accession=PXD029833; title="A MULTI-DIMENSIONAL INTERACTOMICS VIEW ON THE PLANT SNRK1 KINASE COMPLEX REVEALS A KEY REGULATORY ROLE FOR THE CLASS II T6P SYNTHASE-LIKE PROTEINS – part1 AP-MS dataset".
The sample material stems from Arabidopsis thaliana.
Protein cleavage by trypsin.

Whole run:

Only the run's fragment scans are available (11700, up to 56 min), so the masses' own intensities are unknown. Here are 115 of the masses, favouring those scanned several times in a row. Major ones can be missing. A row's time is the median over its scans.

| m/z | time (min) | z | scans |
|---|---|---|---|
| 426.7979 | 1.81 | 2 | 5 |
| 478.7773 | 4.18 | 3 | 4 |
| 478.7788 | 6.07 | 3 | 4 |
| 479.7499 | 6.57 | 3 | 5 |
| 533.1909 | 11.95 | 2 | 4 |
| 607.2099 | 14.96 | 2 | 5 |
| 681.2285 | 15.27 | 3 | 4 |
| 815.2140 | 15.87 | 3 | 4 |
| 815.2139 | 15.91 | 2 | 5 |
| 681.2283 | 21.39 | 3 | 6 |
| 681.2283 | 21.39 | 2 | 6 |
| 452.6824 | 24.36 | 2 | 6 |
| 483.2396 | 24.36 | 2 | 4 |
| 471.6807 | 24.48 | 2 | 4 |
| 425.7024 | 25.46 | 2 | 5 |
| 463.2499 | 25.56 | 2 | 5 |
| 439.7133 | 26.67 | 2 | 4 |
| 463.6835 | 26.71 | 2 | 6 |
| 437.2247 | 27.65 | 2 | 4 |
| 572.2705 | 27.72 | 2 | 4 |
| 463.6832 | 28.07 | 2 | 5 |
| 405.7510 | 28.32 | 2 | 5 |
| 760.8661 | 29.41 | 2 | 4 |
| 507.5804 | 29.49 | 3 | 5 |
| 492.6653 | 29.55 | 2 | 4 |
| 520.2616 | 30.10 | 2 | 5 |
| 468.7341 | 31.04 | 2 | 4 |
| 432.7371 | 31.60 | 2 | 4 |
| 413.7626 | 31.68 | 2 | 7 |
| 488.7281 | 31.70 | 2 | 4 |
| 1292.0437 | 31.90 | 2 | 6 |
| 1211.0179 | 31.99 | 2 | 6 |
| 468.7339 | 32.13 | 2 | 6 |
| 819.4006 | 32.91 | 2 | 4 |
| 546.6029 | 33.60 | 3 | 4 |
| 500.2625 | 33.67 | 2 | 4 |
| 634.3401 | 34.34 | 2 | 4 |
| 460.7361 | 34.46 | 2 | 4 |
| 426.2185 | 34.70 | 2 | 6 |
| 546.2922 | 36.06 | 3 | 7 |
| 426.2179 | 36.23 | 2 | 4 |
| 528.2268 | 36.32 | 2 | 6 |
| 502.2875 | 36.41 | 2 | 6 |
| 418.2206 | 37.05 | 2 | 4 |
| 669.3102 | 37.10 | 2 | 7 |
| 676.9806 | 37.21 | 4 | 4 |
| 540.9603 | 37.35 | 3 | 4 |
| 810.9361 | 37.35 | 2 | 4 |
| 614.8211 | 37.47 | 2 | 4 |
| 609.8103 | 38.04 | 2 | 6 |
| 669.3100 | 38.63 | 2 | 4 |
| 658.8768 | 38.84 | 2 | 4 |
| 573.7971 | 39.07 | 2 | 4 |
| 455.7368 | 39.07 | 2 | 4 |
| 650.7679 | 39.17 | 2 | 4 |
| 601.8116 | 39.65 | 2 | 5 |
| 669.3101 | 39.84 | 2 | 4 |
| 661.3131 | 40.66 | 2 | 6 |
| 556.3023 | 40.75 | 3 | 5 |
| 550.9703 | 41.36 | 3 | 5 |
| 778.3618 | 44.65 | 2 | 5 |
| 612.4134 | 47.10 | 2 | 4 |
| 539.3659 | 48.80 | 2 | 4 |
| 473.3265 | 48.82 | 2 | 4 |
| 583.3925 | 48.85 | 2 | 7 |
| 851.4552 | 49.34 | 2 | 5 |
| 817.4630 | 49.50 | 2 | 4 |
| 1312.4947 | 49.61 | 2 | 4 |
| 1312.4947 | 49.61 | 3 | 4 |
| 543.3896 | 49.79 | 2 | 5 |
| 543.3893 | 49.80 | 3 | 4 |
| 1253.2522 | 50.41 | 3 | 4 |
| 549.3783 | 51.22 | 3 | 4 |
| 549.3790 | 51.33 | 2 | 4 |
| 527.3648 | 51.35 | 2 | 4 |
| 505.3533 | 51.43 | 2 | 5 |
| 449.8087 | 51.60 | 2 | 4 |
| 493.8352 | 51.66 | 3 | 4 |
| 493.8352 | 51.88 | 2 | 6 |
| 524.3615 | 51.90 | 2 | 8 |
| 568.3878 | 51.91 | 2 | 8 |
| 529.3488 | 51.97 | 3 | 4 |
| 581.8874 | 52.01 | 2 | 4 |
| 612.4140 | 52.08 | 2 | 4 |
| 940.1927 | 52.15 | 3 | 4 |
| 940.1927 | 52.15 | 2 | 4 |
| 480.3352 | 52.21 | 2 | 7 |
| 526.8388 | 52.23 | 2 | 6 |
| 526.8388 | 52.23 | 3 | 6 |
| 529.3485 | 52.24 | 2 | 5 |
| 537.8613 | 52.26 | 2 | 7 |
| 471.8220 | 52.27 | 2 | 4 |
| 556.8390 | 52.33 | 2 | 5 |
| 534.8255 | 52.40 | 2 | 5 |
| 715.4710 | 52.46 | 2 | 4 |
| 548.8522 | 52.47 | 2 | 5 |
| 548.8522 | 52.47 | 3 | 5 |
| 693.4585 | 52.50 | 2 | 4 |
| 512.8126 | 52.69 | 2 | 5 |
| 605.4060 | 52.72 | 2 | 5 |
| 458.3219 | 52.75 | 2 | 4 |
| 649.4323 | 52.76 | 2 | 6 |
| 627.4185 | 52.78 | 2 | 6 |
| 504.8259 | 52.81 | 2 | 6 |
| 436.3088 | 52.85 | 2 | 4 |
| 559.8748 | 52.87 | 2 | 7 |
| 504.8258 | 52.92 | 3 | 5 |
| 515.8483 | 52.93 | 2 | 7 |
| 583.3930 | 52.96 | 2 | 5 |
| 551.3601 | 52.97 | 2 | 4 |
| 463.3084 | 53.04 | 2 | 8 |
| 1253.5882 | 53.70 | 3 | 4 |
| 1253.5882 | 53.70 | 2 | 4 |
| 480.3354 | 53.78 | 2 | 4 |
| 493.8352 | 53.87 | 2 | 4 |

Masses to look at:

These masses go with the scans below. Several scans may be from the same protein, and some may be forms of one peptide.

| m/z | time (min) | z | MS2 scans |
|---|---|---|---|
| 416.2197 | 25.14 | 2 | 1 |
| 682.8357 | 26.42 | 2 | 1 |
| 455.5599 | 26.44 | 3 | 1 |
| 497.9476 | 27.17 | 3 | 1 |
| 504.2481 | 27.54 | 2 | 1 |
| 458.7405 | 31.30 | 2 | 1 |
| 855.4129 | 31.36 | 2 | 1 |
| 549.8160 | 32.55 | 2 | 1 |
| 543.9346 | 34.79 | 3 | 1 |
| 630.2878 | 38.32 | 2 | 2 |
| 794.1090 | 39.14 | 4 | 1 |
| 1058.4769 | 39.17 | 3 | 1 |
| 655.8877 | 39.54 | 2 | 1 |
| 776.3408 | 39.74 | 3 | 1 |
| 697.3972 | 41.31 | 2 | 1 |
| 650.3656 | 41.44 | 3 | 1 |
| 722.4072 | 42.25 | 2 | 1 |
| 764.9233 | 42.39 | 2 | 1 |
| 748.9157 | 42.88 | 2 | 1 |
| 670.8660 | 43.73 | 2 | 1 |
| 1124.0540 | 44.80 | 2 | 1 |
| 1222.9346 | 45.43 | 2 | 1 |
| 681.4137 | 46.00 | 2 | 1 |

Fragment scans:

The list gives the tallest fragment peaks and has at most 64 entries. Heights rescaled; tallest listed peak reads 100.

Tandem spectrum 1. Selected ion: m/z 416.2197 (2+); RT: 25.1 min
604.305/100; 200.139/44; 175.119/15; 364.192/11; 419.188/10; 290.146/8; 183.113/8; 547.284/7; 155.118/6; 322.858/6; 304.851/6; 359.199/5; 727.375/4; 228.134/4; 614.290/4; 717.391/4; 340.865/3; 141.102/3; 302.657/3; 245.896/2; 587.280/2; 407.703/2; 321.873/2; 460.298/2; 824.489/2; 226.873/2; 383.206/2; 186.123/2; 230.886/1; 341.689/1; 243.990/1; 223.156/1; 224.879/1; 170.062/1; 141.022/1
Peptide: NIGKEDR
Probability correct: 99%
Assignments:
604.305/100 y5; 200.139/44 a2; 175.119/15 y1; 364.192/11 unassigned; 419.188/10 y3; 290.146/8 y2; 183.113/8 unassigned; 547.284/7 y4; 155.118/6 unassigned; 322.858/6 unassigned; 304.851/6 unassigned; 359.199/5 y6^2; 727.375/4 unassigned; 228.134/4 b2; 614.290/4 unassigned; 717.391/4 y6; 340.865/3 unassigned; 141.102/3 unassigned; 302.657/3 y5^2; 245.896/2 unassigned; 587.280/2 y5-NH3; 407.703/2 precursor-NH3^2; 321.873/2 unassigned; 460.298/2 unassigned; 824.489/2 unassigned; 226.873/2 unassigned; 383.206/2 unassigned; 186.123/2 int GK; 230.886/1 unassigned; 341.689/1 unassigned; 243.990/1 unassigned; 223.156/1 unassigned; 224.879/1 unassigned; 170.062/1 unassigned; 141.022/1 unassigned

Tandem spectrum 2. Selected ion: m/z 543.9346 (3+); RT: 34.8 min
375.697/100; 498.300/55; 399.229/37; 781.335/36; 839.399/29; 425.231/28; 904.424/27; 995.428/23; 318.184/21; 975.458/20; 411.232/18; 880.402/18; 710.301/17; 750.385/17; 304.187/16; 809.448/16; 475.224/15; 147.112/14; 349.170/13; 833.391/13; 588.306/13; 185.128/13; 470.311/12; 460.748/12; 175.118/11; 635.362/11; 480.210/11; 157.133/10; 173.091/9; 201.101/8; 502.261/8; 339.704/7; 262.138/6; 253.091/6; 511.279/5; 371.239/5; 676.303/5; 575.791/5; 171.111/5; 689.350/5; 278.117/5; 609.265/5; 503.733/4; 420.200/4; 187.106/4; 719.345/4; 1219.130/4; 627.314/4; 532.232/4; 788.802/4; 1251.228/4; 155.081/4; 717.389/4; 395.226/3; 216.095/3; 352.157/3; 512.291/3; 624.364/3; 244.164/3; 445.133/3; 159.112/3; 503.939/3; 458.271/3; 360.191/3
Peptide: RLEVHDVATEMSDK
Probability correct: 99%
Assignments:
375.697/100 b6^2; 498.300/55 b4; 399.229/37 b3; 781.335/36 y7; 839.399/29 unassigned; 425.231/28 b7^2; 904.424/27 unassigned; 995.428/23 y9; 318.184/21 b5^2; 975.458/20 unassigned; 411.232/18 unassigned; 880.402/18 y8; 710.301/17 y6; 750.385/17 b6; 304.187/16 unassigned; 809.448/16 unassigned; 475.224/15 unassigned; 147.112/14 y1; 349.170/13 y3; 833.391/13 unassigned; 588.306/13 unassigned; 185.128/13 unassigned; 470.311/12 unassigned; 460.748/12 b8^2; 175.118/11 unassigned; 635.362/11 b5; 480.210/11 y4; 157.133/10 unassigned; 173.091/9 int AT; 201.101/8 unassigned; 502.261/8 b9-H2O^2; 339.704/7 unassigned; 262.138/6 y2; 253.091/6 int HD; 511.279/5 unassigned; 371.239/5 a3; 676.303/5 unassigned; 575.791/5 b10^2; 171.111/5 int VA; 689.350/5 unassigned; 278.117/5 unassigned; 609.265/5 unassigned; 503.733/4 unassigned; 420.200/4 unassigned; 187.106/4 unassigned; 719.345/4 unassigned; 1219.130/4 unassigned; 627.314/4 unassigned; 532.232/4 unassigned; 788.802/4 unassigned; 1251.228/4 unassigned; 155.081/4 int AT-H2O; 717.389/4 unassigned; 395.226/3 unassigned; 216.095/3 unassigned; 352.157/3 unassigned; 512.291/3 unassigned; 624.364/3 unassigned; 244.164/3 unassigned; 445.133/3 unassigned; 159.112/3 unassigned; 503.939/3 unassigned; 458.271/3 unassigned; 360.191/3 unassigned

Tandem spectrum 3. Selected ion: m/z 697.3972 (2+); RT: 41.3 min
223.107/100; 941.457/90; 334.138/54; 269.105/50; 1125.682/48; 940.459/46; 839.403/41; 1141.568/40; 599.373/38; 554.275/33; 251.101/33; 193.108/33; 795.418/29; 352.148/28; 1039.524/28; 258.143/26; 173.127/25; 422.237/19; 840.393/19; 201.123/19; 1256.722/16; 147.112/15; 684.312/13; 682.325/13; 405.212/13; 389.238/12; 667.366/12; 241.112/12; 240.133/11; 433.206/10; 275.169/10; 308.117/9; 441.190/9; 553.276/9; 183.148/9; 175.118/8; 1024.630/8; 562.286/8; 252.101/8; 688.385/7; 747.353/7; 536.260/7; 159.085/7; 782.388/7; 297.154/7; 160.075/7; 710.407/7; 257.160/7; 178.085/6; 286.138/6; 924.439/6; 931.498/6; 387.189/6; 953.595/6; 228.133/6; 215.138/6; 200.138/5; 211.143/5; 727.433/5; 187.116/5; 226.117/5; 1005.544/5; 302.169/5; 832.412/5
Peptide: HMTAIIQPILEK
Probability correct: 99%
Assignments:
223.107/100 unassigned; 941.457/90 unassigned; 334.138/54 unassigned; 269.105/50 b2; 1125.682/48 y10; 940.459/46 unassigned; 839.403/41 unassigned; 1141.568/40 unassigned; 599.373/38 y5; 554.275/33 b5; 251.101/33 unassigned; 193.108/33 unassigned; 795.418/29 b7; 352.148/28 b3-H2O; 1039.524/28 unassigned; 258.143/26 y2-H2O; 173.127/25 unassigned; 422.237/19 unassigned; 840.393/19 unassigned; 201.123/19 unassigned; 1256.722/16 y11; 147.112/15 y1; 684.312/13 unassigned; 682.325/13 unassigned; 405.212/13 unassigned; 389.238/12 y3; 667.366/12 b6; 241.112/12 a2; 240.133/11 unassigned; 433.206/10 unassigned; 275.169/10 unassigned; 308.117/9 unassigned; 441.190/9 b4; 553.276/9 unassigned; 183.148/9 unassigned; 175.118/8 unassigned; 1024.630/8 y9; 562.286/8 unassigned; 252.101/8 unassigned; 688.385/7 precursor-H2O^2; 747.353/7 unassigned; 536.260/7 b5-H2O; 159.085/7 unassigned; 782.388/7 unassigned; 297.154/7 unassigned; 160.075/7 unassigned; 710.407/7 y6-NH3; 257.160/7 unassigned; 178.085/6 unassigned; 286.138/6 unassigned; 924.439/6 unassigned; 931.498/6 unassigned; 387.189/6 unassigned; 953.595/6 y8; 228.133/6 unassigned; 215.138/6 unassigned; 200.138/5 unassigned; 211.143/5 unassigned; 727.433/5 y6; 187.116/5 unassigned; 226.117/5 unassigned; 1005.544/5 b9; 302.169/5 unassigned; 832.412/5 unassigned

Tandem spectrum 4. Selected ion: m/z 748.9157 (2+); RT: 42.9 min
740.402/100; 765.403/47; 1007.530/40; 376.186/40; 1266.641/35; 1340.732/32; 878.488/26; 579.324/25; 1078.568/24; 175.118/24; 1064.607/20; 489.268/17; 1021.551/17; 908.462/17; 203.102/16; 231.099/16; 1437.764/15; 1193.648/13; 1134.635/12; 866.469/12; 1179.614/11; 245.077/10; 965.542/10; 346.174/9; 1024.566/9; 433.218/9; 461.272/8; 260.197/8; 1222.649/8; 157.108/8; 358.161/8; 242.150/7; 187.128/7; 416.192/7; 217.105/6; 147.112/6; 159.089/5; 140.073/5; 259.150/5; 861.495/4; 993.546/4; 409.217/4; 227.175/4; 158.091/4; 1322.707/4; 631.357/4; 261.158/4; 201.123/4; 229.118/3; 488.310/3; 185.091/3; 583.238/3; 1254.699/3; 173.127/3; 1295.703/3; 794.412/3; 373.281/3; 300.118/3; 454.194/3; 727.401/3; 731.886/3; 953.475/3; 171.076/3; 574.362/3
Peptide: RFEVVYNLLSTR
Probability correct: 99%
Assignments:
740.402/100 precursor-NH3^2; 765.403/47 unassigned; 1007.530/40 unassigned; 376.186/40 int FEV; 1266.641/35 unassigned; 1340.732/32 y11; 878.488/26 unassigned; 579.324/25 unassigned; 1078.568/24 unassigned; 175.118/24 y1; 1064.607/20 y9; 489.268/17 unassigned; 1021.551/17 b8; 908.462/17 b7; 203.102/16 unassigned; 231.099/16 unassigned; 1437.764/15 unassigned; 1193.648/13 y10; 1134.635/12 b9; 866.469/12 y7; 1179.614/11 unassigned; 245.077/10 unassigned; 965.542/10 y8; 346.174/9 y3-NH3; 1024.566/9 unassigned; 433.218/9 b3; 461.272/8 unassigned; 260.197/8 unassigned; 1222.649/8 unassigned; 157.108/8 y1-H2O; 358.161/8 unassigned; 242.150/7 unassigned; 187.128/7 unassigned; 416.192/7 b3-NH3; 217.105/6 unassigned; 147.112/6 unassigned; 159.089/5 unassigned; 140.073/5 unassigned; 259.150/5 unassigned; 861.495/4 unassigned; 993.546/4 a8; 409.217/4 unassigned; 227.175/4 unassigned; 158.091/4 y1-NH3; 1322.707/4 b11; 631.357/4 b5; 261.158/4 unassigned; 201.123/4 unassigned; 229.118/3 unassigned; 488.310/3 unassigned; 185.091/3 unassigned; 583.238/3 unassigned; 1254.699/3 unassigned; 173.127/3 unassigned; 1295.703/3 unassigned; 794.412/3 b6; 373.281/3 unassigned; 300.118/3 unassigned; 454.194/3 unassigned; 727.401/3 unassigned; 731.886/3 unassigned; 953.475/3 unassigned; 171.076/3 unassigned; 574.362/3 unassigned

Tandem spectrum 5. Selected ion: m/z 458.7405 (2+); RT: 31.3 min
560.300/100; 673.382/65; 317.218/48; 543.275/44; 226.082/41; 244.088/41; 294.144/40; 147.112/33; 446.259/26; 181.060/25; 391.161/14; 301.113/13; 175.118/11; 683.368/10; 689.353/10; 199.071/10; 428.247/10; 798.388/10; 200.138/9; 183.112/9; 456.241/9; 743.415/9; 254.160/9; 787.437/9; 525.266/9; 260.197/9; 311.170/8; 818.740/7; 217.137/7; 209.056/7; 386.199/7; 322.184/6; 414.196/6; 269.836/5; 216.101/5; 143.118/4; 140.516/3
Peptide: ENINEGLK
Probability correct: 99%
Assignments:
560.300/100 y5; 673.382/65 y6; 317.218/48 y3; 543.275/44 y5-NH3; 226.082/41 b2-H2O; 244.088/41 b2; 294.144/40 unassigned; 147.112/33 y1; 446.259/26 y4; 181.060/25 unassigned; 391.161/14 unassigned; 301.113/13 int NEG; 175.118/11 unassigned; 683.368/10 unassigned; 689.353/10 unassigned; 199.071/10 unassigned; 428.247/10 y4-H2O; 798.388/10 unassigned; 200.138/9 unassigned; 183.112/9 unassigned; 456.241/9 unassigned; 743.415/9 unassigned; 254.160/9 unassigned; 787.437/9 y7; 525.266/9 unassigned; 260.197/9 y2; 311.170/8 unassigned; 818.740/7 unassigned; 217.137/7 unassigned; 209.056/7 unassigned; 386.199/7 unassigned; 322.184/6 unassigned; 414.196/6 int INEG; 269.836/5 unassigned; 216.101/5 a2; 143.118/4 unassigned; 140.516/3 unassigned

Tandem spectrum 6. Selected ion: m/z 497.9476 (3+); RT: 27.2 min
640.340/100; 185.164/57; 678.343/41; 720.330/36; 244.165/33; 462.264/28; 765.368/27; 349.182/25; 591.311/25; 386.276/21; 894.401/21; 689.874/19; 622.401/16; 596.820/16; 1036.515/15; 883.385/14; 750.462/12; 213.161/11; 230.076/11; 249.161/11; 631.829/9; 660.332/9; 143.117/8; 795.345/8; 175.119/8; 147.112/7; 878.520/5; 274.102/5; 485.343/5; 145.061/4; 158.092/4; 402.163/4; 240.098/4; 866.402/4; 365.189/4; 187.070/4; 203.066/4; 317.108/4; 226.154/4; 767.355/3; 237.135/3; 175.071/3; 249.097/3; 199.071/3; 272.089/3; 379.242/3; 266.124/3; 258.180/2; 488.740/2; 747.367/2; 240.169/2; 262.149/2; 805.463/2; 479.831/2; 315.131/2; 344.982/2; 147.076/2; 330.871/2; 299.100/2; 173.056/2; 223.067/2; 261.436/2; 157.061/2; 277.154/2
Peptide: LVSGEQQQHVK(+14.02)PK
Probability correct: 90%
Assignments:
640.340/100 y11^2; 185.164/57 a2; 678.343/41 unassigned; 720.330/36 unassigned; 244.165/33 y2; 462.264/28 unassigned; 765.368/27 unassigned; 349.182/25 unassigned; 591.311/25 unassigned; 386.276/21 y3; 894.401/21 unassigned; 689.874/19 y12^2; 622.401/16 y5; 596.820/16 y10^2; 1036.515/15 unassigned; 883.385/14 unassigned; 750.462/12 y6; 213.161/11 b2; 230.076/11 unassigned; 249.161/11 unassigned; 631.829/9 y11-NH3^2; 660.332/9 unassigned; 143.117/8 unassigned; 795.345/8 unassigned; 175.119/8 unassigned; 147.112/7 y1; 878.520/5 y7; 274.102/5 int SGE; 485.343/5 y4; 145.061/4 int SG; 158.092/4 unassigned; 402.163/4 int SGEQ; 240.098/4 unassigned; 866.402/4 unassigned; 365.189/4 unassigned; 187.070/4 int GE; 203.066/4 unassigned; 317.108/4 unassigned; 226.154/4 y2-H2O; 767.355/3 unassigned; 237.135/3 int HV; 175.071/3 unassigned; 249.097/3 unassigned; 199.071/3 unassigned; 272.089/3 unassigned; 379.242/3 int HVK(+14.02); 266.124/3 int QH; 258.180/2 unassigned; 488.740/2 unassigned; 747.367/2 unassigned; 240.169/2 int K(+14.02)P; 262.149/2 unassigned; 805.463/2 unassigned; 479.831/2 unassigned; 315.131/2 int GEQ; 344.982/2 unassigned; 147.076/2 unassigned; 330.871/2 unassigned; 299.100/2 unassigned; 173.056/2 unassigned; 223.067/2 unassigned; 261.436/2 unassigned; 157.061/2 unassigned; 277.154/2 unassigned

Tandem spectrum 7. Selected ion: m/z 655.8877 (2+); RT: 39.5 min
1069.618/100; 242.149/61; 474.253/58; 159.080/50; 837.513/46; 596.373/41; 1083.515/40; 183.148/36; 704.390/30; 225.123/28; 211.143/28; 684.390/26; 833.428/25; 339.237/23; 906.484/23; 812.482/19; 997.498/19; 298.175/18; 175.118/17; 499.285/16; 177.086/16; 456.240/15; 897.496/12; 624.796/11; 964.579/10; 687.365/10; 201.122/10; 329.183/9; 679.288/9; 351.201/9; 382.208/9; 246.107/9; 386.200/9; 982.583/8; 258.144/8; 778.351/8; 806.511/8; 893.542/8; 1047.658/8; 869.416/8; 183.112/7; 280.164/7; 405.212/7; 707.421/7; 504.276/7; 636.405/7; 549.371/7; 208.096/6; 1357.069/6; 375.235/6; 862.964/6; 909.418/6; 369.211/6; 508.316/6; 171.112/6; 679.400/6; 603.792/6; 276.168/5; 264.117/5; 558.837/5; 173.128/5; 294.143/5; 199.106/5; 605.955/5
Peptide: IQSAVKPIPLSAS
Probability correct: 99%
Assignments:
1069.618/100 y11; 242.149/61 b2; 474.253/58 y5; 159.080/50 unassigned; 837.513/46 b8; 596.373/41 unassigned; 1083.515/40 unassigned; 183.148/36 int PI-CO; 704.390/30 unassigned; 225.123/28 b2-NH3; 211.143/28 int PI; 684.390/26 y7; 833.428/25 unassigned; 339.237/23 int KPI; 906.484/23 unassigned; 812.482/19 y8; 997.498/19 unassigned; 298.175/18 int PLS; 175.118/17 unassigned; 499.285/16 b5; 177.086/16 y2; 456.240/15 y5-H2O; 897.496/12 unassigned; 624.796/11 unassigned; 964.579/10 y10-H2O; 687.365/10 unassigned; 201.122/10 int LS; 329.183/9 b3; 679.288/9 unassigned; 351.201/9 unassigned; 382.208/9 b4-H2O; 246.107/9 y3-H2O; 386.200/9 int QSAV; 982.583/8 y10; 258.144/8 int SAV; 778.351/8 unassigned; 806.511/8 unassigned; 893.542/8 y9-H2O; 1047.658/8 b10; 869.416/8 unassigned; 183.112/7 int LS-H2O; 280.164/7 int PLS-H2O; 405.212/7 unassigned; 707.421/7 unassigned; 504.276/7 unassigned; 636.405/7 unassigned; 549.371/7 unassigned; 208.096/6 unassigned; 1357.069/6 unassigned; 375.235/6 unassigned; 862.964/6 unassigned; 909.418/6 unassigned; 369.211/6 int PLSA; 508.316/6 unassigned; 171.112/6 int AV; 679.400/6 unassigned; 603.792/6 unassigned; 276.168/5 unassigned; 264.117/5 y3; 558.837/5 b11-H2O^2; 173.128/5 int LS-CO; 294.143/5 unassigned; 199.106/5 unassigned; 605.955/5 unassigned

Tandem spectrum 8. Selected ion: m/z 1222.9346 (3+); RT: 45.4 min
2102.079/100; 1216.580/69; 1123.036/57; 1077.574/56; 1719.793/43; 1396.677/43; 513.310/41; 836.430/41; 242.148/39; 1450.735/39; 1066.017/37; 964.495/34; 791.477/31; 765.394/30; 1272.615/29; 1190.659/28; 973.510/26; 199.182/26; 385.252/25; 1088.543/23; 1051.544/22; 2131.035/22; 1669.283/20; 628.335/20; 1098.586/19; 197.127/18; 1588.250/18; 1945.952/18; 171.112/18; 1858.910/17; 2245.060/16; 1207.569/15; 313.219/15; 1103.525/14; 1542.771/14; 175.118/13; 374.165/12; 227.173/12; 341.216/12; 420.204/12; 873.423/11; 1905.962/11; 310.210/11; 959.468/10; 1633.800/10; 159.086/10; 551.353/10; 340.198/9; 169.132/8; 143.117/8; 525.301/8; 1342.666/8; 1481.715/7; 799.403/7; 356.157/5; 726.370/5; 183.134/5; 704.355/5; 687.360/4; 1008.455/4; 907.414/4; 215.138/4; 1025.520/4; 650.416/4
Peptide: LITGSQSGEFTLWNGQSFNFEMILQAHDQPIR picked at isotope +2
Probability correct: 99%
Assignments:
2102.079/100 unassigned; 1216.580/69 precursor-NH3^3; 1123.036/57 y19^2; 1077.574/56 y9; 1719.793/43 y30^2; 1396.677/43 y23^2; 513.310/41 y4; 836.430/41 y7; 242.148/39 int LQ; 1450.735/39 y12; 1066.017/37 y18^2; 964.495/34 y8; 791.477/31 unassigned; 765.394/30 y6; 1272.615/29 y21^2; 1190.659/28 y10; 973.510/26 unassigned; 199.182/26 a2; 385.252/25 y3; 1088.543/23 unassigned; 1051.544/22 unassigned; 2131.035/22 y18; 1669.283/20 y29^2; 628.335/20 y5; 1098.586/19 unassigned; 197.127/18 int IT-H2O; 1588.250/18 y27-H2O^2; 1945.952/18 y16; 171.112/18 unassigned; 1858.910/17 y15; 2245.060/16 y19; 1207.569/15 y20-NH3^2; 313.219/15 unassigned; 1103.525/14 b11-H2O; 1542.771/14 unassigned; 175.118/13 y1; 374.165/12 int TGSQ; 227.173/12 b2; 341.216/12 unassigned; 420.204/12 unassigned; 873.423/11 b9; 1905.962/11 unassigned; 310.210/11 b3-H2O; 959.468/10 unassigned; 1633.800/10 unassigned; 159.086/10 unassigned; 551.353/10 unassigned; 340.198/9 unassigned; 169.132/8 unassigned; 143.117/8 unassigned; 525.301/8 unassigned; 1342.666/8 unassigned; 1481.715/7 unassigned; 799.403/7 y13^2; 356.157/5 unassigned; 726.370/5 b8-H2O; 183.134/5 unassigned; 704.355/5 unassigned; 687.360/4 b7; 1008.455/4 unassigned; 907.414/4 unassigned; 215.138/4 int IT; 1025.520/4 unassigned; 650.416/4 unassigned

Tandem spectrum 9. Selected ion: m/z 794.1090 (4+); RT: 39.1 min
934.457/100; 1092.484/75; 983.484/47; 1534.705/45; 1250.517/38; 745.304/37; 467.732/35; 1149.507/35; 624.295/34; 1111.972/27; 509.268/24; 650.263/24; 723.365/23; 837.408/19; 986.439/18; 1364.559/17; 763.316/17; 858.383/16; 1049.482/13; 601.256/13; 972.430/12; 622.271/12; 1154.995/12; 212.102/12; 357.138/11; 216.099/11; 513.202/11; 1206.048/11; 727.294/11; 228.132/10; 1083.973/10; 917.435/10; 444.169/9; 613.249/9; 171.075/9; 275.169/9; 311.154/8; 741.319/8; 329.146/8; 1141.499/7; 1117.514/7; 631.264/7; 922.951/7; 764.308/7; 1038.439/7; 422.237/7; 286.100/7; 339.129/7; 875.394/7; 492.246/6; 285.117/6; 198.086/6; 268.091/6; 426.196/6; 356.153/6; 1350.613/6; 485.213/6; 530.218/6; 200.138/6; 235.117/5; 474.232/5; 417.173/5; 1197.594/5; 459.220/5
Peptide: QSSASSTNINPDYHHPSGPFDPNVDSFGAK
Probability correct: 99%
Assignments:
934.457/100 y9; 1092.484/75 y20^2; 983.484/47 unassigned; 1534.705/45 y15; 1250.517/38 unassigned; 745.304/37 b8-H2O; 467.732/35 y9^2; 1149.507/35 y21^2; 624.295/34 y6; 1111.972/27 b21-NH3^2; 509.268/24 y5; 650.263/24 int PDYHH; 723.365/23 y7; 837.408/19 y8; 986.439/18 y18^2; 1364.559/17 unassigned; 763.316/17 b8; 858.383/16 b9-H2O; 1049.482/13 y10; 601.256/13 int PSGPFD; 972.430/12 b10-H2O; 622.271/12 unassigned; 1154.995/12 unassigned; 212.102/12 int NP; 357.138/11 b4-NH3; 216.099/11 b2; 513.202/11 unassigned; 1206.048/11 y22^2; 727.294/11 unassigned; 228.132/10 int NI; 1083.973/10 y20-NH3^2; 917.435/10 y9-NH3; 444.169/9 b5-NH3; 613.249/9 unassigned; 171.075/9 unassigned; 275.169/9 y3; 311.154/8 unassigned; 741.319/8 unassigned; 329.146/8 int NVD; 1141.499/7 unassigned; 1117.514/7 unassigned; 631.264/7 b7-H2O; 922.951/7 unassigned; 764.308/7 unassigned; 1038.439/7 unassigned; 422.237/7 y4; 286.100/7 b3-NH3; 339.129/7 unassigned; 875.394/7 unassigned; 492.246/6 y5-NH3; 285.117/6 b3-H2O; 198.086/6 b2-H2O; 268.091/6 unassigned; 426.196/6 int DPNV; 356.153/6 b4-H2O; 1350.613/6 y13; 485.213/6 unassigned; 530.218/6 b6-H2O; 200.138/6 y2-H2O; 235.117/5 int HP; 474.232/5 unassigned; 417.173/5 int GPFD; 1197.594/5 unassigned; 459.220/5 y9-NH3^2

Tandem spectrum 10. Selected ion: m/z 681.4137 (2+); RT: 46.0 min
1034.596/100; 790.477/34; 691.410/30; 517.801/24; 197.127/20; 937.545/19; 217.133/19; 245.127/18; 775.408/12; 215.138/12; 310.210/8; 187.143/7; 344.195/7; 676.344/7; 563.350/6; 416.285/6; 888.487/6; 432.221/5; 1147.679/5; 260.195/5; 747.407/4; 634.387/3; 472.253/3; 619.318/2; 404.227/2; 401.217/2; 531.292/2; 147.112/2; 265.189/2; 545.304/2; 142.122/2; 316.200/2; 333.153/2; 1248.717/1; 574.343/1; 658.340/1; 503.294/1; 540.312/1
Peptide: ITIPFVGAFGVIK
Probability correct: 99%
Assignments:
1034.596/100 y10; 790.477/34 y8; 691.410/30 y7; 517.801/24 y10^2; 197.127/20 b2-H2O; 937.545/19 y9; 217.133/19 int PF-CO; 245.127/18 int PF; 775.408/12 unassigned; 215.138/12 b2; 310.210/8 b3-H2O; 187.143/7 a2; 344.195/7 int PFV; 676.344/7 unassigned; 563.350/6 y5; 416.285/6 y4; 888.487/6 unassigned; 432.221/5 unassigned; 1147.679/5 y11; 260.195/5 y2; 747.407/4 unassigned; 634.387/3 y6; 472.253/3 int PFVGA; 619.318/2 int PFVGAF; 404.227/2 unassigned; 401.217/2 int PFVG; 531.292/2 unassigned; 147.112/2 y1; 265.189/2 unassigned; 545.304/2 unassigned; 142.122/2 unassigned; 316.200/2 unassigned; 333.153/2 int GAFG; 1248.717/1 y12; 574.343/1 y11^2; 658.340/1 unassigned; 503.294/1 unassigned; 540.312/1 unassigned

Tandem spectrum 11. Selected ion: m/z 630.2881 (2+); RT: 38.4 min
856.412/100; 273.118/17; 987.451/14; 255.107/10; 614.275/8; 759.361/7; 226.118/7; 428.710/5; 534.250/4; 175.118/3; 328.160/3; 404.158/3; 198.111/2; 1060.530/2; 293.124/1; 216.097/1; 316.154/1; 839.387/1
Peptide: GSQMPQPPMMR
Probability correct: 99%
Assignments:
856.412/100 y7; 273.118/17 b3; 987.451/14 y8; 255.107/10 b3-H2O; 614.275/8 y5-NH3; 759.361/7 y6; 226.118/7 int PQ; 428.710/5 y7^2; 534.250/4 y4; 175.118/3 y1; 328.160/3 unassigned; 404.158/3 b4; 198.111/2 unassigned; 1060.530/2 unassigned; 293.124/1 unassigned; 216.097/1 int SQ; 316.154/1 y5^2; 839.387/1 y7-NH3

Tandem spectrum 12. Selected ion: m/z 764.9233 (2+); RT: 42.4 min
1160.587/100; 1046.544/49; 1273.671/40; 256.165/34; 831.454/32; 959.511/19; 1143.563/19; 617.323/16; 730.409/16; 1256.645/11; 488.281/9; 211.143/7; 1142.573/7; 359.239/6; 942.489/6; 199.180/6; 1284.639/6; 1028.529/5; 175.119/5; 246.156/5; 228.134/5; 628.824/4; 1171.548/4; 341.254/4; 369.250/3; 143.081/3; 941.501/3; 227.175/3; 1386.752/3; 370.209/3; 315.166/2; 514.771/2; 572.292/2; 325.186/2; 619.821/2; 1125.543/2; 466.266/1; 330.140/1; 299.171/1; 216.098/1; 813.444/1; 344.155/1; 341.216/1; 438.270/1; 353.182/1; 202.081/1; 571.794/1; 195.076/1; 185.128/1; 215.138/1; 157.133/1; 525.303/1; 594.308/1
Peptide: AAIINSQTIEEIAR
Probability correct: 99%
Assignments:
1160.587/100 y10; 1046.544/49 y9; 1273.671/40 y11; 256.165/34 b3; 831.454/32 y7; 959.511/19 y8; 1143.563/19 y10-NH3; 617.323/16 y5; 730.409/16 y6; 1256.645/11 y11-NH3; 488.281/9 y4; 211.143/7 unassigned; 1142.573/7 y10-H2O; 359.239/6 y3; 942.489/6 y8-NH3; 199.180/6 int II-CO; 1284.639/6 unassigned; 1028.529/5 y9-H2O; 175.119/5 y1; 246.156/5 y2; 228.134/5 int IN; 628.824/4 y11-NH3^2; 1171.548/4 unassigned; 341.254/4 a4; 369.250/3 b4; 143.081/3 b2; 941.501/3 y8-H2O; 227.175/3 int II; 1386.752/3 y12; 370.209/3 unassigned; 315.166/2 int INS; 514.771/2 y9-H2O^2; 572.292/2 unassigned; 325.186/2 unassigned; 619.821/2 unassigned; 1125.543/2 unassigned; 466.266/1 b5-NH3; 330.140/1 int NSQ; 299.171/1 unassigned; 216.098/1 int SQ; 813.444/1 y7-H2O; 344.155/1 unassigned; 341.216/1 int IIN; 438.270/1 unassigned; 353.182/1 unassigned; 202.081/1 int NS; 571.794/1 y10-H2O^2; 195.076/1 unassigned; 185.128/1 int AI; 215.138/1 int TI; 157.133/1 int AI-CO; 525.303/1 unassigned; 594.308/1 unassigned

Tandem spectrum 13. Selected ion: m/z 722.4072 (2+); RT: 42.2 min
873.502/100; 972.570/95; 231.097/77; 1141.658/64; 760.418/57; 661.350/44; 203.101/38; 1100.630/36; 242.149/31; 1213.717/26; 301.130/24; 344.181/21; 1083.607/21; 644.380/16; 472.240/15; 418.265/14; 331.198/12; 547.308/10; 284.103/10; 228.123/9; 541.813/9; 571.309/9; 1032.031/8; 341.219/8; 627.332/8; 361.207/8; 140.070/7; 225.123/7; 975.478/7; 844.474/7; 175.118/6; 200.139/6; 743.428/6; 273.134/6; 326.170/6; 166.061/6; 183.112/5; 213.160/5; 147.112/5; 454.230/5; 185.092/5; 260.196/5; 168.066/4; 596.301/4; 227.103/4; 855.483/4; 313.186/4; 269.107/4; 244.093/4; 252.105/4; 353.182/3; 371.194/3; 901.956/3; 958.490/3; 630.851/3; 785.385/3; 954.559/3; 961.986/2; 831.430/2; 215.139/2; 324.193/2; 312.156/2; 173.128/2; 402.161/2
Peptide: TELQVLVNEGTLK
Probability correct: 99%
Assignments:
873.502/100 y8; 972.570/95 y9; 231.097/77 b2; 1141.658/64 unassigned; 760.418/57 y7; 661.350/44 y6; 203.101/38 a2; 1100.630/36 y10; 242.149/31 int LQ; 1213.717/26 y11; 301.130/24 unassigned; 344.181/21 b3; 1083.607/21 y10-NH3; 644.380/16 unassigned; 472.240/15 b4; 418.265/14 y4; 331.198/12 unassigned; 547.308/10 y5; 284.103/10 unassigned; 228.123/9 unassigned; 541.813/9 y10-H2O^2; 571.309/9 b5; 1032.031/8 unassigned; 341.219/8 int LQV; 627.332/8 unassigned; 361.207/8 unassigned; 140.070/7 unassigned; 225.123/7 unassigned; 975.478/7 unassigned; 844.474/7 unassigned; 175.118/6 unassigned; 200.139/6 unassigned; 743.428/6 unassigned; 273.134/6 unassigned; 326.170/6 b3-H2O; 166.061/6 unassigned; 183.112/5 unassigned; 213.160/5 int VL; 147.112/5 y1; 454.230/5 b4-H2O; 185.092/5 unassigned; 260.196/5 y2; 168.066/4 unassigned; 596.301/4 unassigned; 227.103/4 unassigned; 855.483/4 unassigned; 313.186/4 unassigned; 269.107/4 unassigned; 244.093/4 int NE; 252.105/4 unassigned; 353.182/3 int ELQ-H2O; 371.194/3 int ELQ; 901.956/3 unassigned; 958.490/3 unassigned; 630.851/3 unassigned; 785.385/3 unassigned; 954.559/3 y9-H2O; 961.986/2 unassigned; 831.430/2 unassigned; 215.139/2 int TL; 324.193/2 unassigned; 312.156/2 unassigned; 173.128/2 unassigned; 402.161/2 int NEGT

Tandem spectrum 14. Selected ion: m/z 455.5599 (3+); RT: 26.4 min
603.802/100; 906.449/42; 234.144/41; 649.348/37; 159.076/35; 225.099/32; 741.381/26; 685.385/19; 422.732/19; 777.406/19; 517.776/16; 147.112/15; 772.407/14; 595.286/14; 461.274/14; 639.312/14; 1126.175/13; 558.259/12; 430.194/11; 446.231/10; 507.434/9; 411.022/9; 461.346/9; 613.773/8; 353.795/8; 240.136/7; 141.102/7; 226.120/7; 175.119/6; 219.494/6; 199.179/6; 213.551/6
Peptide: SAGDKEQSTNLSK
Probability correct: 99%
Assignments:
603.802/100 y11^2; 906.449/42 y8; 234.144/41 y2; 649.348/37 y6; 159.076/35 b2; 225.099/32 unassigned; 741.381/26 unassigned; 685.385/19 unassigned; 422.732/19 unassigned; 777.406/19 y7; 517.776/16 y9^2; 147.112/15 y1; 772.407/14 unassigned; 595.286/14 y11-NH3^2; 461.274/14 y4; 639.312/14 y12^2; 1126.175/13 unassigned; 558.259/12 unassigned; 430.194/11 int GDKE; 446.231/10 unassigned; 507.434/9 unassigned; 411.022/9 unassigned; 461.346/9 unassigned; 613.773/8 unassigned; 353.795/8 unassigned; 240.136/7 unassigned; 141.102/7 unassigned; 226.120/7 unassigned; 175.119/6 unassigned; 219.494/6 unassigned; 199.179/6 unassigned; 213.551/6 unassigned

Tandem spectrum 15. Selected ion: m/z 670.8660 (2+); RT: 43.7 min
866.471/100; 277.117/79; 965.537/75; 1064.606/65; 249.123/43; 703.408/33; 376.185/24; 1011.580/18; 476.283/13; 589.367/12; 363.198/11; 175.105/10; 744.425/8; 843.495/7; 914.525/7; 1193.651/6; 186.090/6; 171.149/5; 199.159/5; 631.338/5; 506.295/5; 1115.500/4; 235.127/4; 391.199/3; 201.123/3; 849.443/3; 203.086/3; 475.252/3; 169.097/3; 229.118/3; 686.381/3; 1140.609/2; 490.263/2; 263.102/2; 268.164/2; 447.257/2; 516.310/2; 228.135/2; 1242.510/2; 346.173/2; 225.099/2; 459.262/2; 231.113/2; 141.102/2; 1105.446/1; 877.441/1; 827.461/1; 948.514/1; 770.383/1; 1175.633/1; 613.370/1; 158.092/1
Against scan 4, this peptide measures about 156.10 Da lighter. Shared peaks include scan 4's y7, y8, y9 and y10. Shifted by that mass: that scan's b3 to 277.12 (b2 here), b5 to 475.25 (b4 here).
Peptide: FEVVYNLLSTR
Probability correct: 99%
Assignments:
866.471/100 y7; 277.117/79 b2; 965.537/75 y8; 1064.606/65 y9; 249.123/43 a2; 703.408/33 y6; 376.185/24 b3; 1011.580/18 unassigned; 476.283/13 y4; 589.367/12 y5; 363.198/11 y3; 175.105/10 unassigned; 744.425/8 unassigned; 843.495/7 unassigned; 914.525/7 unassigned; 1193.651/6 y10; 186.090/6 unassigned; 171.149/5 unassigned; 199.159/5 unassigned; 631.338/5 unassigned; 506.295/5 unassigned; 1115.500/4 unassigned; 235.127/4 unassigned; 391.199/3 int YNL; 201.123/3 int LS; 849.443/3 y7-NH3; 203.086/3 unassigned; 475.252/3 b4; 169.097/3 unassigned; 229.118/3 int EV; 686.381/3 y6-NH3; 1140.609/2 unassigned; 490.263/2 int VYNL; 263.102/2 unassigned; 268.164/2 unassigned; 447.257/2 a4; 516.310/2 unassigned; 228.135/2 int NL; 1242.510/2 unassigned; 346.173/2 y3-NH3; 225.099/2 unassigned; 459.262/2 unassigned; 231.113/2 unassigned; 141.102/2 unassigned; 1105.446/1 unassigned; 877.441/1 unassigned; 827.461/1 unassigned; 948.514/1 y8-NH3; 770.383/1 unassigned; 1175.633/1 y10-H2O; 613.370/1 unassigned; 158.092/1 y1-NH3

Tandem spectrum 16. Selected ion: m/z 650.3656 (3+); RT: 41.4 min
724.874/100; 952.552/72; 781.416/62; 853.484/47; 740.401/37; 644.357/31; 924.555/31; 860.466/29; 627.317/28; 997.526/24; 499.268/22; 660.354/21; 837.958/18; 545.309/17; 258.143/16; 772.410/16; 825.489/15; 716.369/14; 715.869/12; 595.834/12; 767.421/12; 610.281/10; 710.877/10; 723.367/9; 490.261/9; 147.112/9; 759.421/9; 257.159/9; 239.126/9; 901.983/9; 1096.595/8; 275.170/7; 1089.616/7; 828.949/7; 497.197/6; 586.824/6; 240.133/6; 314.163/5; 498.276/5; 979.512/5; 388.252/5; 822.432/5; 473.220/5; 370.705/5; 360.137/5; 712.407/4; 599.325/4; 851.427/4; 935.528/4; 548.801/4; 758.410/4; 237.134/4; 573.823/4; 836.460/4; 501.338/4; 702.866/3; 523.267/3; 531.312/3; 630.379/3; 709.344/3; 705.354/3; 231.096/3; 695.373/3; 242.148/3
Peptide: RVNQELLVHTEELLQK
Probability correct: 99%
Assignments:
724.874/100 b12^2; 952.552/72 b8; 781.416/62 b13^2; 853.484/47 b7; 740.401/37 b6; 644.357/31 precursor-H2O^3; 924.555/31 a8; 860.466/29 y7; 627.317/28 b5; 997.526/24 y8; 499.268/22 y8^2; 660.354/21 b11^2; 837.958/18 b14^2; 545.309/17 b9^2; 258.143/16 y2-NH3; 772.410/16 b13-H2O^2; 825.489/15 a7; 716.369/14 b12-H2O^2 M+1; 715.869/12 b12-H2O^2; 595.834/12 b10^2; 767.421/12 unassigned; 610.281/10 unassigned; 710.877/10 unassigned; 723.367/9 unassigned; 490.261/9 y8-H2O^2; 147.112/9 y1; 759.421/9 y6; 257.159/9 y2-H2O; 239.126/9 unassigned; 901.983/9 b15^2; 1096.595/8 y9; 275.170/7 y2; 1089.616/7 b9; 828.949/7 b14-H2O^2; 497.197/6 int HTEE; 586.824/6 b10-H2O^2; 240.133/6 unassigned; 314.163/5 b5^2; 498.276/5 b4; 979.512/5 y8-H2O; 388.252/5 y3; 822.432/5 unassigned; 473.220/5 int TEEL; 370.705/5 b6^2; 360.137/5 int TEE; 712.407/4 a6; 599.325/4 a5; 851.427/4 unassigned; 935.528/4 b8-NH3; 548.801/4 y9^2; 758.410/4 unassigned; 237.134/4 int VH; 573.823/4 unassigned; 836.460/4 b7-NH3; 501.338/4 y4; 702.866/3 unassigned; 523.267/3 unassigned; 531.312/3 unassigned; 630.379/3 y5; 709.344/3 unassigned; 705.354/3 unassigned; 231.096/3 int TE; 695.373/3 unassigned; 242.148/3 int LQ

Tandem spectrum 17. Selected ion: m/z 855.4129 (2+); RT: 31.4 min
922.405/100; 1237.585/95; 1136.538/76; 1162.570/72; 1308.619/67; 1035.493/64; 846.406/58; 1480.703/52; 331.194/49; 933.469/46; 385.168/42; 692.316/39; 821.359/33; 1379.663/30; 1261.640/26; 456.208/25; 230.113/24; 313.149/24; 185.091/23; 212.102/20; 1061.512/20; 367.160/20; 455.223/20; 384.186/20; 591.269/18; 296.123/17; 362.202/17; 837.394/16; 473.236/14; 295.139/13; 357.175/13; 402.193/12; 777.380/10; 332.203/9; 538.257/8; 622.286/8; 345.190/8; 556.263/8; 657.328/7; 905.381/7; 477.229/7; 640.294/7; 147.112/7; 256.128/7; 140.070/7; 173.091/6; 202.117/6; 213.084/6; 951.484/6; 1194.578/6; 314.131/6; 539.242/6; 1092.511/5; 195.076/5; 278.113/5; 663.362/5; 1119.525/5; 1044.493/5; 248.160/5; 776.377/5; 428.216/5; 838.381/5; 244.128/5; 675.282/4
Peptide: QTTAATTITETNDNTK
Probability correct: 99%
Assignments:
922.405/100 y8; 1237.585/95 y11; 1136.538/76 y10; 1162.570/72 unassigned; 1308.619/67 y12; 1035.493/64 y9; 846.406/58 precursor-H2O^2; 1480.703/52 y14; 331.194/49 unassigned; 933.469/46 unassigned; 385.168/42 b4-NH3; 692.316/39 y6; 821.359/33 y7; 1379.663/30 y13; 1261.640/26 unassigned; 456.208/25 b5-NH3; 230.113/24 b2; 313.149/24 b3-H2O; 185.091/23 unassigned; 212.102/20 b2-H2O; 1061.512/20 unassigned; 367.160/20 unassigned; 455.223/20 b5-H2O; 384.186/20 b4-H2O; 591.269/18 y5; 296.123/17 unassigned; 362.202/17 y3; 837.394/16 unassigned; 473.236/14 b5; 295.139/13 unassigned; 357.175/13 unassigned; 402.193/12 b4; 777.380/10 unassigned; 332.203/9 unassigned; 538.257/8 unassigned; 622.286/8 unassigned; 345.190/8 unassigned; 556.263/8 b6-H2O; 657.328/7 unassigned; 905.381/7 y8-NH3; 477.229/7 y4; 640.294/7 unassigned; 147.112/7 y1; 256.128/7 unassigned; 140.070/7 unassigned; 173.091/6 int TA; 202.117/6 a2; 213.084/6 b2-NH3; 951.484/6 unassigned; 1194.578/6 unassigned; 314.131/6 b3-NH3; 539.242/6 unassigned; 1092.511/5 unassigned; 195.076/5 unassigned; 278.113/5 unassigned; 663.362/5 unassigned; 1119.525/5 y10-NH3; 1044.493/5 unassigned; 248.160/5 y2; 776.377/5 unassigned; 428.216/5 unassigned; 838.381/5 unassigned; 244.128/5 int TAA; 675.282/4 y6-NH3

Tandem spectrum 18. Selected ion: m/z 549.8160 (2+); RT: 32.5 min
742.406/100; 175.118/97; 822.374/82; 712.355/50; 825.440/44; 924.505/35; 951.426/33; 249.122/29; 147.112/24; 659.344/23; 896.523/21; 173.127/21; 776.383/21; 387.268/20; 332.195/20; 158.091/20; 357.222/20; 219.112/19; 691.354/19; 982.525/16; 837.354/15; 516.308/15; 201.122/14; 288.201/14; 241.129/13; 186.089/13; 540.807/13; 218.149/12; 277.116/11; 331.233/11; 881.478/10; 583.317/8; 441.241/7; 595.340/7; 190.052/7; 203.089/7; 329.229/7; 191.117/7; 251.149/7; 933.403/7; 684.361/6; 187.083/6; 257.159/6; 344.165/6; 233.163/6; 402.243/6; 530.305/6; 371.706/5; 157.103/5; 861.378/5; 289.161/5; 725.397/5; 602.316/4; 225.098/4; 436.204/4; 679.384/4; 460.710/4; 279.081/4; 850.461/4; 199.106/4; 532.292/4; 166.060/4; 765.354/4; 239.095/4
Peptide: VTRPEELVR
Probability correct: 99%
Assignments:
742.406/100 y6; 175.118/97 y1; 822.374/82 unassigned; 712.355/50 b6; 825.440/44 b7; 924.505/35 b8; 951.426/33 unassigned; 249.122/29 unassigned; 147.112/24 unassigned; 659.344/23 unassigned; 896.523/21 unassigned; 173.127/21 a2; 776.383/21 unassigned; 387.268/20 y3; 332.195/20 unassigned; 158.091/20 y1-NH3; 357.222/20 b3; 219.112/19 unassigned; 691.354/19 unassigned; 982.525/16 y8-NH3; 837.354/15 unassigned; 516.308/15 y4; 201.122/14 b2; 288.201/14 unassigned; 241.129/13 unassigned; 186.089/13 unassigned; 540.807/13 precursor-H2O^2; 218.149/12 unassigned; 277.116/11 unassigned; 331.233/11 unassigned; 881.478/10 y7-NH3; 583.317/8 b5; 441.241/7 y7-NH3^2; 595.340/7 unassigned; 190.052/7 unassigned; 203.089/7 unassigned; 329.229/7 a3; 191.117/7 unassigned; 251.149/7 unassigned; 933.403/7 unassigned; 684.361/6 a6; 187.083/6 unassigned; 257.159/6 y2-NH3; 344.165/6 unassigned; 233.163/6 unassigned; 402.243/6 unassigned; 530.305/6 unassigned; 371.706/5 y6^2; 157.103/5 unassigned; 861.378/5 unassigned; 289.161/5 unassigned; 725.397/5 unassigned; 602.316/4 unassigned; 225.098/4 unassigned; 436.204/4 unassigned; 679.384/4 unassigned; 460.710/4 unassigned; 279.081/4 unassigned; 850.461/4 unassigned; 199.106/4 unassigned; 532.292/4 unassigned; 166.060/4 unassigned; 765.354/4 unassigned; 239.095/4 unassigned

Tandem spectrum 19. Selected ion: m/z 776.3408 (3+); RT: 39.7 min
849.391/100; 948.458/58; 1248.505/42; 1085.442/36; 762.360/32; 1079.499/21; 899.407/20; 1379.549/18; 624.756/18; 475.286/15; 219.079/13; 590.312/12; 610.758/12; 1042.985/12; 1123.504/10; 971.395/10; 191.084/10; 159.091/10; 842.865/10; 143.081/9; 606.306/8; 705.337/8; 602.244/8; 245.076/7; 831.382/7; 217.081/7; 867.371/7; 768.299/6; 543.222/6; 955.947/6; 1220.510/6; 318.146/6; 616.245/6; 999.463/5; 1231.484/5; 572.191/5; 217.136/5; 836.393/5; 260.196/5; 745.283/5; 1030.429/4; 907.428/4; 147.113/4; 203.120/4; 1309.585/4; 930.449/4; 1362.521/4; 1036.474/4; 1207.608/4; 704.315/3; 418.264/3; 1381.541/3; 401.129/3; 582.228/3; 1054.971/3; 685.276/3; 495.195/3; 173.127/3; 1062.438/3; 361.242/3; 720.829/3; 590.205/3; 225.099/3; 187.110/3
Peptide: SMVWSHNENYMVSGDDGGTLK
Probability correct: 99%
Assignments:
849.391/100 y9; 948.458/58 y10; 1248.505/42 b10; 1085.442/36 b9; 762.360/32 y8; 1079.499/21 y11; 899.407/20 unassigned; 1379.549/18 b11; 624.756/18 b10^2; 475.286/15 y5; 219.079/13 b2; 590.312/12 y6; 610.758/12 unassigned; 1042.985/12 unassigned; 1123.504/10 unassigned; 971.395/10 b8; 191.084/10 a2; 159.091/10 imm(W); 842.865/10 unassigned; 143.081/9 unassigned; 606.306/8 unassigned; 705.337/8 y7; 602.244/8 unassigned; 245.076/7 unassigned; 831.382/7 y9-H2O; 217.081/7 unassigned; 867.371/7 unassigned; 768.299/6 unassigned; 543.222/6 b9^2; 955.947/6 unassigned; 1220.510/6 a10; 318.146/6 b3; 616.245/6 b10-NH3^2; 999.463/5 unassigned; 1231.484/5 b10-NH3; 572.191/5 unassigned; 217.136/5 unassigned; 836.393/5 unassigned; 260.196/5 y2; 745.283/5 unassigned; 1030.429/4 unassigned; 907.428/4 unassigned; 147.113/4 y1; 203.120/4 unassigned; 1309.585/4 unassigned; 930.449/4 y10-H2O; 1362.521/4 b11-NH3; 1036.474/4 unassigned; 1207.608/4 unassigned; 704.315/3 unassigned; 418.264/3 y4; 1381.541/3 unassigned; 401.129/3 unassigned; 582.228/3 unassigned; 1054.971/3 y19^2; 685.276/3 unassigned; 495.195/3 int HNEN; 173.127/3 unassigned; 1062.438/3 unassigned; 361.242/3 y3; 720.829/3 unassigned; 590.205/3 unassigned; 225.099/3 int SH; 187.110/3 unassigned

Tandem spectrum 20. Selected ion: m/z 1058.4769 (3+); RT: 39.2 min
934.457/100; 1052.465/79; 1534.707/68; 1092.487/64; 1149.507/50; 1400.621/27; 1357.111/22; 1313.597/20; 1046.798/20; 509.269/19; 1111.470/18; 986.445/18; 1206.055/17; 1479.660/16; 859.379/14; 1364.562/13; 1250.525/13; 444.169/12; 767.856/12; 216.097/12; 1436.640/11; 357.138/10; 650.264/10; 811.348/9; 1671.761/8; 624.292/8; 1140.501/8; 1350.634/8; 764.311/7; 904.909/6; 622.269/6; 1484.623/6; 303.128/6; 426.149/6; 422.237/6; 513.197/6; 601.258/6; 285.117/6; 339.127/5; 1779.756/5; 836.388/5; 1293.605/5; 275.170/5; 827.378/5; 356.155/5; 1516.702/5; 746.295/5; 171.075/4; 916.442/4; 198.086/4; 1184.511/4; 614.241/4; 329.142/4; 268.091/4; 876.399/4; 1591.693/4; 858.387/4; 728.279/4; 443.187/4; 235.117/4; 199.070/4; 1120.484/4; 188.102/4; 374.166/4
Same neutral mass as scan 9, at another charge and at about the same time. Recurring here: scan 9's y6, y9, y13, y15, y18^2, y20^2, y21^2 and y22^2.
Peptide: QSSASSTNINPDYHHPSGPFDPNVDSFGAK
Probability correct: 99%
Assignments:
934.457/100 y9; 1052.465/79 precursor-H2O^3; 1534.707/68 y15; 1092.487/64 y20^2; 1149.507/50 y21^2; 1400.621/27 y26^2; 1357.111/22 y25^2; 1313.597/20 y24^2; 1046.798/20 unassigned; 509.269/19 y5; 1111.470/18 b21-H2O^2; 986.445/18 y18^2; 1206.055/17 y22^2; 1479.660/16 y28^2; 859.379/14 b9-NH3; 1364.562/13 unassigned; 1250.525/13 unassigned; 444.169/12 b5-NH3; 767.856/12 y15^2; 216.097/12 b2; 1436.640/11 unassigned; 357.138/10 b4-NH3; 650.264/10 int PDYHH; 811.348/9 b15-H2O^2; 1671.761/8 y16; 624.292/8 y6; 1140.501/8 y21-H2O^2; 1350.634/8 y13; 764.311/7 unassigned; 904.909/6 y17^2; 622.269/6 unassigned; 1484.623/6 b14-H2O; 303.128/6 b3; 426.149/6 unassigned; 422.237/6 y4; 513.197/6 unassigned; 601.258/6 int PSGPFD; 285.117/6 b3-H2O; 339.127/5 unassigned; 1779.756/5 unassigned; 836.388/5 y16^2; 1293.605/5 y12; 275.170/5 y3; 827.378/5 y16-H2O^2; 356.155/5 b4-H2O; 1516.702/5 y15-H2O; 746.295/5 b8-NH3; 171.075/4 unassigned; 916.442/4 y9-H2O; 198.086/4 b2-H2O; 1184.511/4 b12-H2O; 614.241/4 unassigned; 329.142/4 int NVD; 268.091/4 unassigned; 876.399/4 b9; 1591.693/4 unassigned; 858.387/4 b9-H2O; 728.279/4 unassigned; 443.187/4 b5-H2O; 235.117/4 int HP; 199.070/4 b2-NH3; 1120.484/4 b21^2; 188.102/4 a2; 374.166/4 b4

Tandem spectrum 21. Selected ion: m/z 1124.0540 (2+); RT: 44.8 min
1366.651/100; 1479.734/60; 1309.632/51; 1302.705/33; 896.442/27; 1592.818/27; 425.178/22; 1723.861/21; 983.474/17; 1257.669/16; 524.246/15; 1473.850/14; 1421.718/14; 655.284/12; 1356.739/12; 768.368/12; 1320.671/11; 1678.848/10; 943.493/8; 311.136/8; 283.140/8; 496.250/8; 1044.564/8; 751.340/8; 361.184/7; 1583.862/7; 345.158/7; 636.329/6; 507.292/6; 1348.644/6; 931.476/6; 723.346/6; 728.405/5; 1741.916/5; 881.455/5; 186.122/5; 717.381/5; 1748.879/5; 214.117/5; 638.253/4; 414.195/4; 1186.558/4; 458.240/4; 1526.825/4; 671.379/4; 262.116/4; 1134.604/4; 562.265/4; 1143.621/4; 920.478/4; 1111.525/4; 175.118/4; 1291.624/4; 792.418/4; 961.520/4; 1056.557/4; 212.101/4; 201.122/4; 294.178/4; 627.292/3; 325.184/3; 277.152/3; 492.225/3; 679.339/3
Peptide: YFNVMILGPTQSPYEGGVFK
Probability correct: 90%
Assignments:
1366.651/100 y13; 1479.734/60 y14; 1309.632/51 y12; 1302.705/33 unassigned; 896.442/27 y8; 1592.818/27 y15; 425.178/22 b3; 1723.861/21 y16; 983.474/17 y9; 1257.669/16 unassigned; 524.246/15 b4; 1473.850/14 unassigned; 1421.718/14 unassigned; 655.284/12 b5; 1356.739/12 unassigned; 768.368/12 b6; 1320.671/11 unassigned; 1678.848/10 unassigned; 943.493/8 unassigned; 311.136/8 b2; 283.140/8 a2; 496.250/8 a4; 1044.564/8 unassigned; 751.340/8 b6-NH3; 361.184/7 int FNV; 1583.862/7 unassigned; 345.158/7 int NVM; 636.329/6 y6; 507.292/6 y5; 1348.644/6 y13-H2O; 931.476/6 unassigned; 723.346/6 unassigned; 728.405/5 unassigned; 1741.916/5 unassigned; 881.455/5 b7; 186.122/5 int NV-CO; 717.381/5 unassigned; 1748.879/5 unassigned; 214.117/5 int NV; 638.253/4 b5-NH3; 414.195/4 int PTQS; 1186.558/4 unassigned; 458.240/4 int NVMI; 1526.825/4 unassigned; 671.379/4 unassigned; 262.116/4 int FN; 1134.604/4 unassigned; 562.265/4 unassigned; 1143.621/4 unassigned; 920.478/4 unassigned; 1111.525/4 y10; 175.118/4 unassigned; 1291.624/4 y12-H2O; 792.418/4 unassigned; 961.520/4 unassigned; 1056.557/4 unassigned; 212.101/4 unassigned; 201.122/4 unassigned; 294.178/4 y2; 627.292/3 a5; 325.184/3 unassigned; 277.152/3 y2-NH3; 492.225/3 int FNVM; 679.339/3 unassigned

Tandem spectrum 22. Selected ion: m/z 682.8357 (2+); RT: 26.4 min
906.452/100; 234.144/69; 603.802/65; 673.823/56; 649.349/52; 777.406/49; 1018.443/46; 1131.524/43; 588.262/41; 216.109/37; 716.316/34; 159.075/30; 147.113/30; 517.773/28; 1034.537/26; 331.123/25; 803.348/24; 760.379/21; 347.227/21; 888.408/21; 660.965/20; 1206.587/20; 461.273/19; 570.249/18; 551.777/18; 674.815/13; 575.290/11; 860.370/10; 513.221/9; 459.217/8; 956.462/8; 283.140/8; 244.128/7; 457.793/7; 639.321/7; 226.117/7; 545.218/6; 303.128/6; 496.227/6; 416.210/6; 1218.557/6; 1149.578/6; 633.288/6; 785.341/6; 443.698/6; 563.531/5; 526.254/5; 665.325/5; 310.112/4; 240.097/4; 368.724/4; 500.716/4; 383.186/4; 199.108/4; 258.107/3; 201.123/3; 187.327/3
Same neutral mass as scan 14, in a different charge state and at about the same time. Shared peaks include that scan's y2, y4, y6, y7, y8, y9^2, y11^2 and y12^2.
Peptide: SAGDKEQSTNLSK
Probability correct: 99%
Assignments:
906.452/100 y8; 234.144/69 y2; 603.802/65 y11^2; 673.823/56 precursor-H2O^2; 649.349/52 y6; 777.406/49 y7; 1018.443/46 b10; 1131.524/43 b11; 588.262/41 b6; 216.109/37 unassigned; 716.316/34 b7; 159.075/30 b2; 147.113/30 y1; 517.773/28 y9^2; 1034.537/26 y9; 331.123/25 b4; 803.348/24 b8; 760.379/21 y7-NH3; 347.227/21 y3; 888.408/21 unassigned; 660.965/20 unassigned; 1206.587/20 y11; 461.273/19 y4; 570.249/18 b6-H2O; 551.777/18 unassigned; 674.815/13 unassigned; 575.290/11 y10^2; 860.370/10 unassigned; 513.221/9 unassigned; 459.217/8 b5; 956.462/8 unassigned; 283.140/8 unassigned; 244.128/7 int DK; 457.793/7 unassigned; 639.321/7 y12^2; 226.117/7 unassigned; 545.218/6 unassigned; 303.128/6 a4; 496.227/6 unassigned; 416.210/6 int STNL; 1218.557/6 b12; 1149.578/6 y10; 633.288/6 unassigned; 785.341/6 b8-H2O; 443.698/6 b9-H2O^2; 563.531/5 unassigned; 526.254/5 unassigned; 665.325/5 unassigned; 310.112/4 unassigned; 240.097/4 int EQ-H2O; 368.724/4 unassigned; 500.716/4 b10-H2O^2; 383.186/4 unassigned; 199.108/4 unassigned; 258.107/3 int EQ; 201.123/3 int LS; 187.327/3 unassigned

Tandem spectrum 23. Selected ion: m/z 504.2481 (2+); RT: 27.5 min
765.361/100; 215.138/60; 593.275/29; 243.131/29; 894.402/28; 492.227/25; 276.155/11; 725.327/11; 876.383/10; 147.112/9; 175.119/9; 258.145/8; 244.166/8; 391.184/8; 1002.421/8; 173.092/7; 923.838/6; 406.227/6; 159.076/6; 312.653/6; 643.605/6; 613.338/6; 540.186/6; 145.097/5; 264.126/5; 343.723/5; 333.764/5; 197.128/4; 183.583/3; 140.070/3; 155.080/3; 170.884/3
Peptide: LETATTDEK
Probability correct: 99%
Assignments:
765.361/100 y7; 215.138/60 a2; 593.275/29 y5; 243.131/29 b2; 894.402/28 y8; 492.227/25 y4; 276.155/11 y2; 725.327/11 unassigned; 876.383/10 unassigned; 147.112/9 y1; 175.119/9 unassigned; 258.145/8 y2-H2O; 244.166/8 unassigned; 391.184/8 y3; 1002.421/8 unassigned; 173.092/7 int TA; 923.838/6 unassigned; 406.227/6 unassigned; 159.076/6 unassigned; 312.653/6 unassigned; 643.605/6 unassigned; 613.338/6 unassigned; 540.186/6 unassigned; 145.097/5 int TA-CO; 264.126/5 unassigned; 343.723/5 unassigned; 333.764/5 unassigned; 197.128/4 unassigned; 183.583/3 unassigned; 140.070/3 unassigned; 155.080/3 int TA-H2O; 170.884/3 unassigned

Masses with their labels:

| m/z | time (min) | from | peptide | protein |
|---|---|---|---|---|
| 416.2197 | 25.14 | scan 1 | NIGKEDR | APUM24 |
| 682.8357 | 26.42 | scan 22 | SAGDKEQSTNLSK | APUM24 |
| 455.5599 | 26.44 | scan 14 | SAGDKEQSTNLSK | APUM24 |
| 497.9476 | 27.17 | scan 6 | LVSGEQQQHVK(+14.02)PK | APUM24 |
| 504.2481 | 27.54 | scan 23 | LETATTDEK | APUM1 (or a close relative) |
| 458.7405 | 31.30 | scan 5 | ENINEGLK | BRO1 |
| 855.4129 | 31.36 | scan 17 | QTTAATTITETNDNTK | CID domain-containing protein (A0A5S9Y2V8) |
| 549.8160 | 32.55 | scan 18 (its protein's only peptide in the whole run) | VTRPEELVR | Signal recognition particle subunit SRP68 (A0A654GEA1) (rests on one peptide) |
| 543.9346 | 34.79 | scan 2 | RLEVHDVATEMSDK | NERD |
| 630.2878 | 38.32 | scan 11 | GSQMPQPPMMR | FY |
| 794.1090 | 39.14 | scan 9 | QSSASSTNINPDYHHPSGPFDPNVDSFGAK | FY |
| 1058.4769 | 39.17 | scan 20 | QSSASSTNINPDYHHPSGPFDPNVDSFGAK | FY |
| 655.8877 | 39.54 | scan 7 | IQSAVKPIPLSAS | CPSF73-I |
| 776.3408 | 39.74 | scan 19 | SMVWSHNENYMVSGDDGGTLK | FY |
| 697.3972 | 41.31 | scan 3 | HMTAIIQPILEK | APUM24 |
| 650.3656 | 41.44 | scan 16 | RVNQELLVHTEELLQK | BRO1 |
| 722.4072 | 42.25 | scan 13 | TELQVLVNEGTLK | APUM24 |
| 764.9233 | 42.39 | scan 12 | AAIINSQTIEEIAR | U2A' |
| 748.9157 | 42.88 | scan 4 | RFEVVYNLLSTR | NAD9 |
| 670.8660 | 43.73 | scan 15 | FEVVYNLLSTR | NAD9 |
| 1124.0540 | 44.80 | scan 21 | YFNVMILGPTQSPYEGGVFK | UBC35 (or a close relative) |
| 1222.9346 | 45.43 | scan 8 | LITGSQSGEFTLWNGQSFNFEMILQAHDQPIR picked at isotope +2 | FY |
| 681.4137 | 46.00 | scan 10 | ITIPFVGAFGVIK | CPSF73-I |

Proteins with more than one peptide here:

- Scans 1, 3, 6, 13, 14 and 22: 5 peptides of Pumilio homolog 24 (APUM24, Q9LRZ3). These scans cover residues 33-45, 51-63, 102-108, 263-274 and 621-633 of its 641 residues.
- Scans 4 and 15: 2 peptides of NADH dehydrogenase [ubiquinone] iron-sulfur protein 3 (NAD9, Q95748). These scans cover residues 70-81 of its 190 residues.
- Scans 5 and 16: 2 peptides of Vacuolar-sorting protein BRO1 (BRO1, F4HXZ1). These scans cover residues 457-472 and 677-684 of its 846 residues.
- Scans 7 and 10: 2 peptides of Cleavage and polyadenylation specificity factor subunit 3-I (CPSF73-I, Q9C952). These scans cover residues 522-534 and 681-693 of its 693 residues.
- Scans 8, 9, 11, 19 and 20: 4 peptides of Flowering time control protein FY (FY, Q6NLV4). These scans cover residues 10-50 and 138-190 of its 647 residues.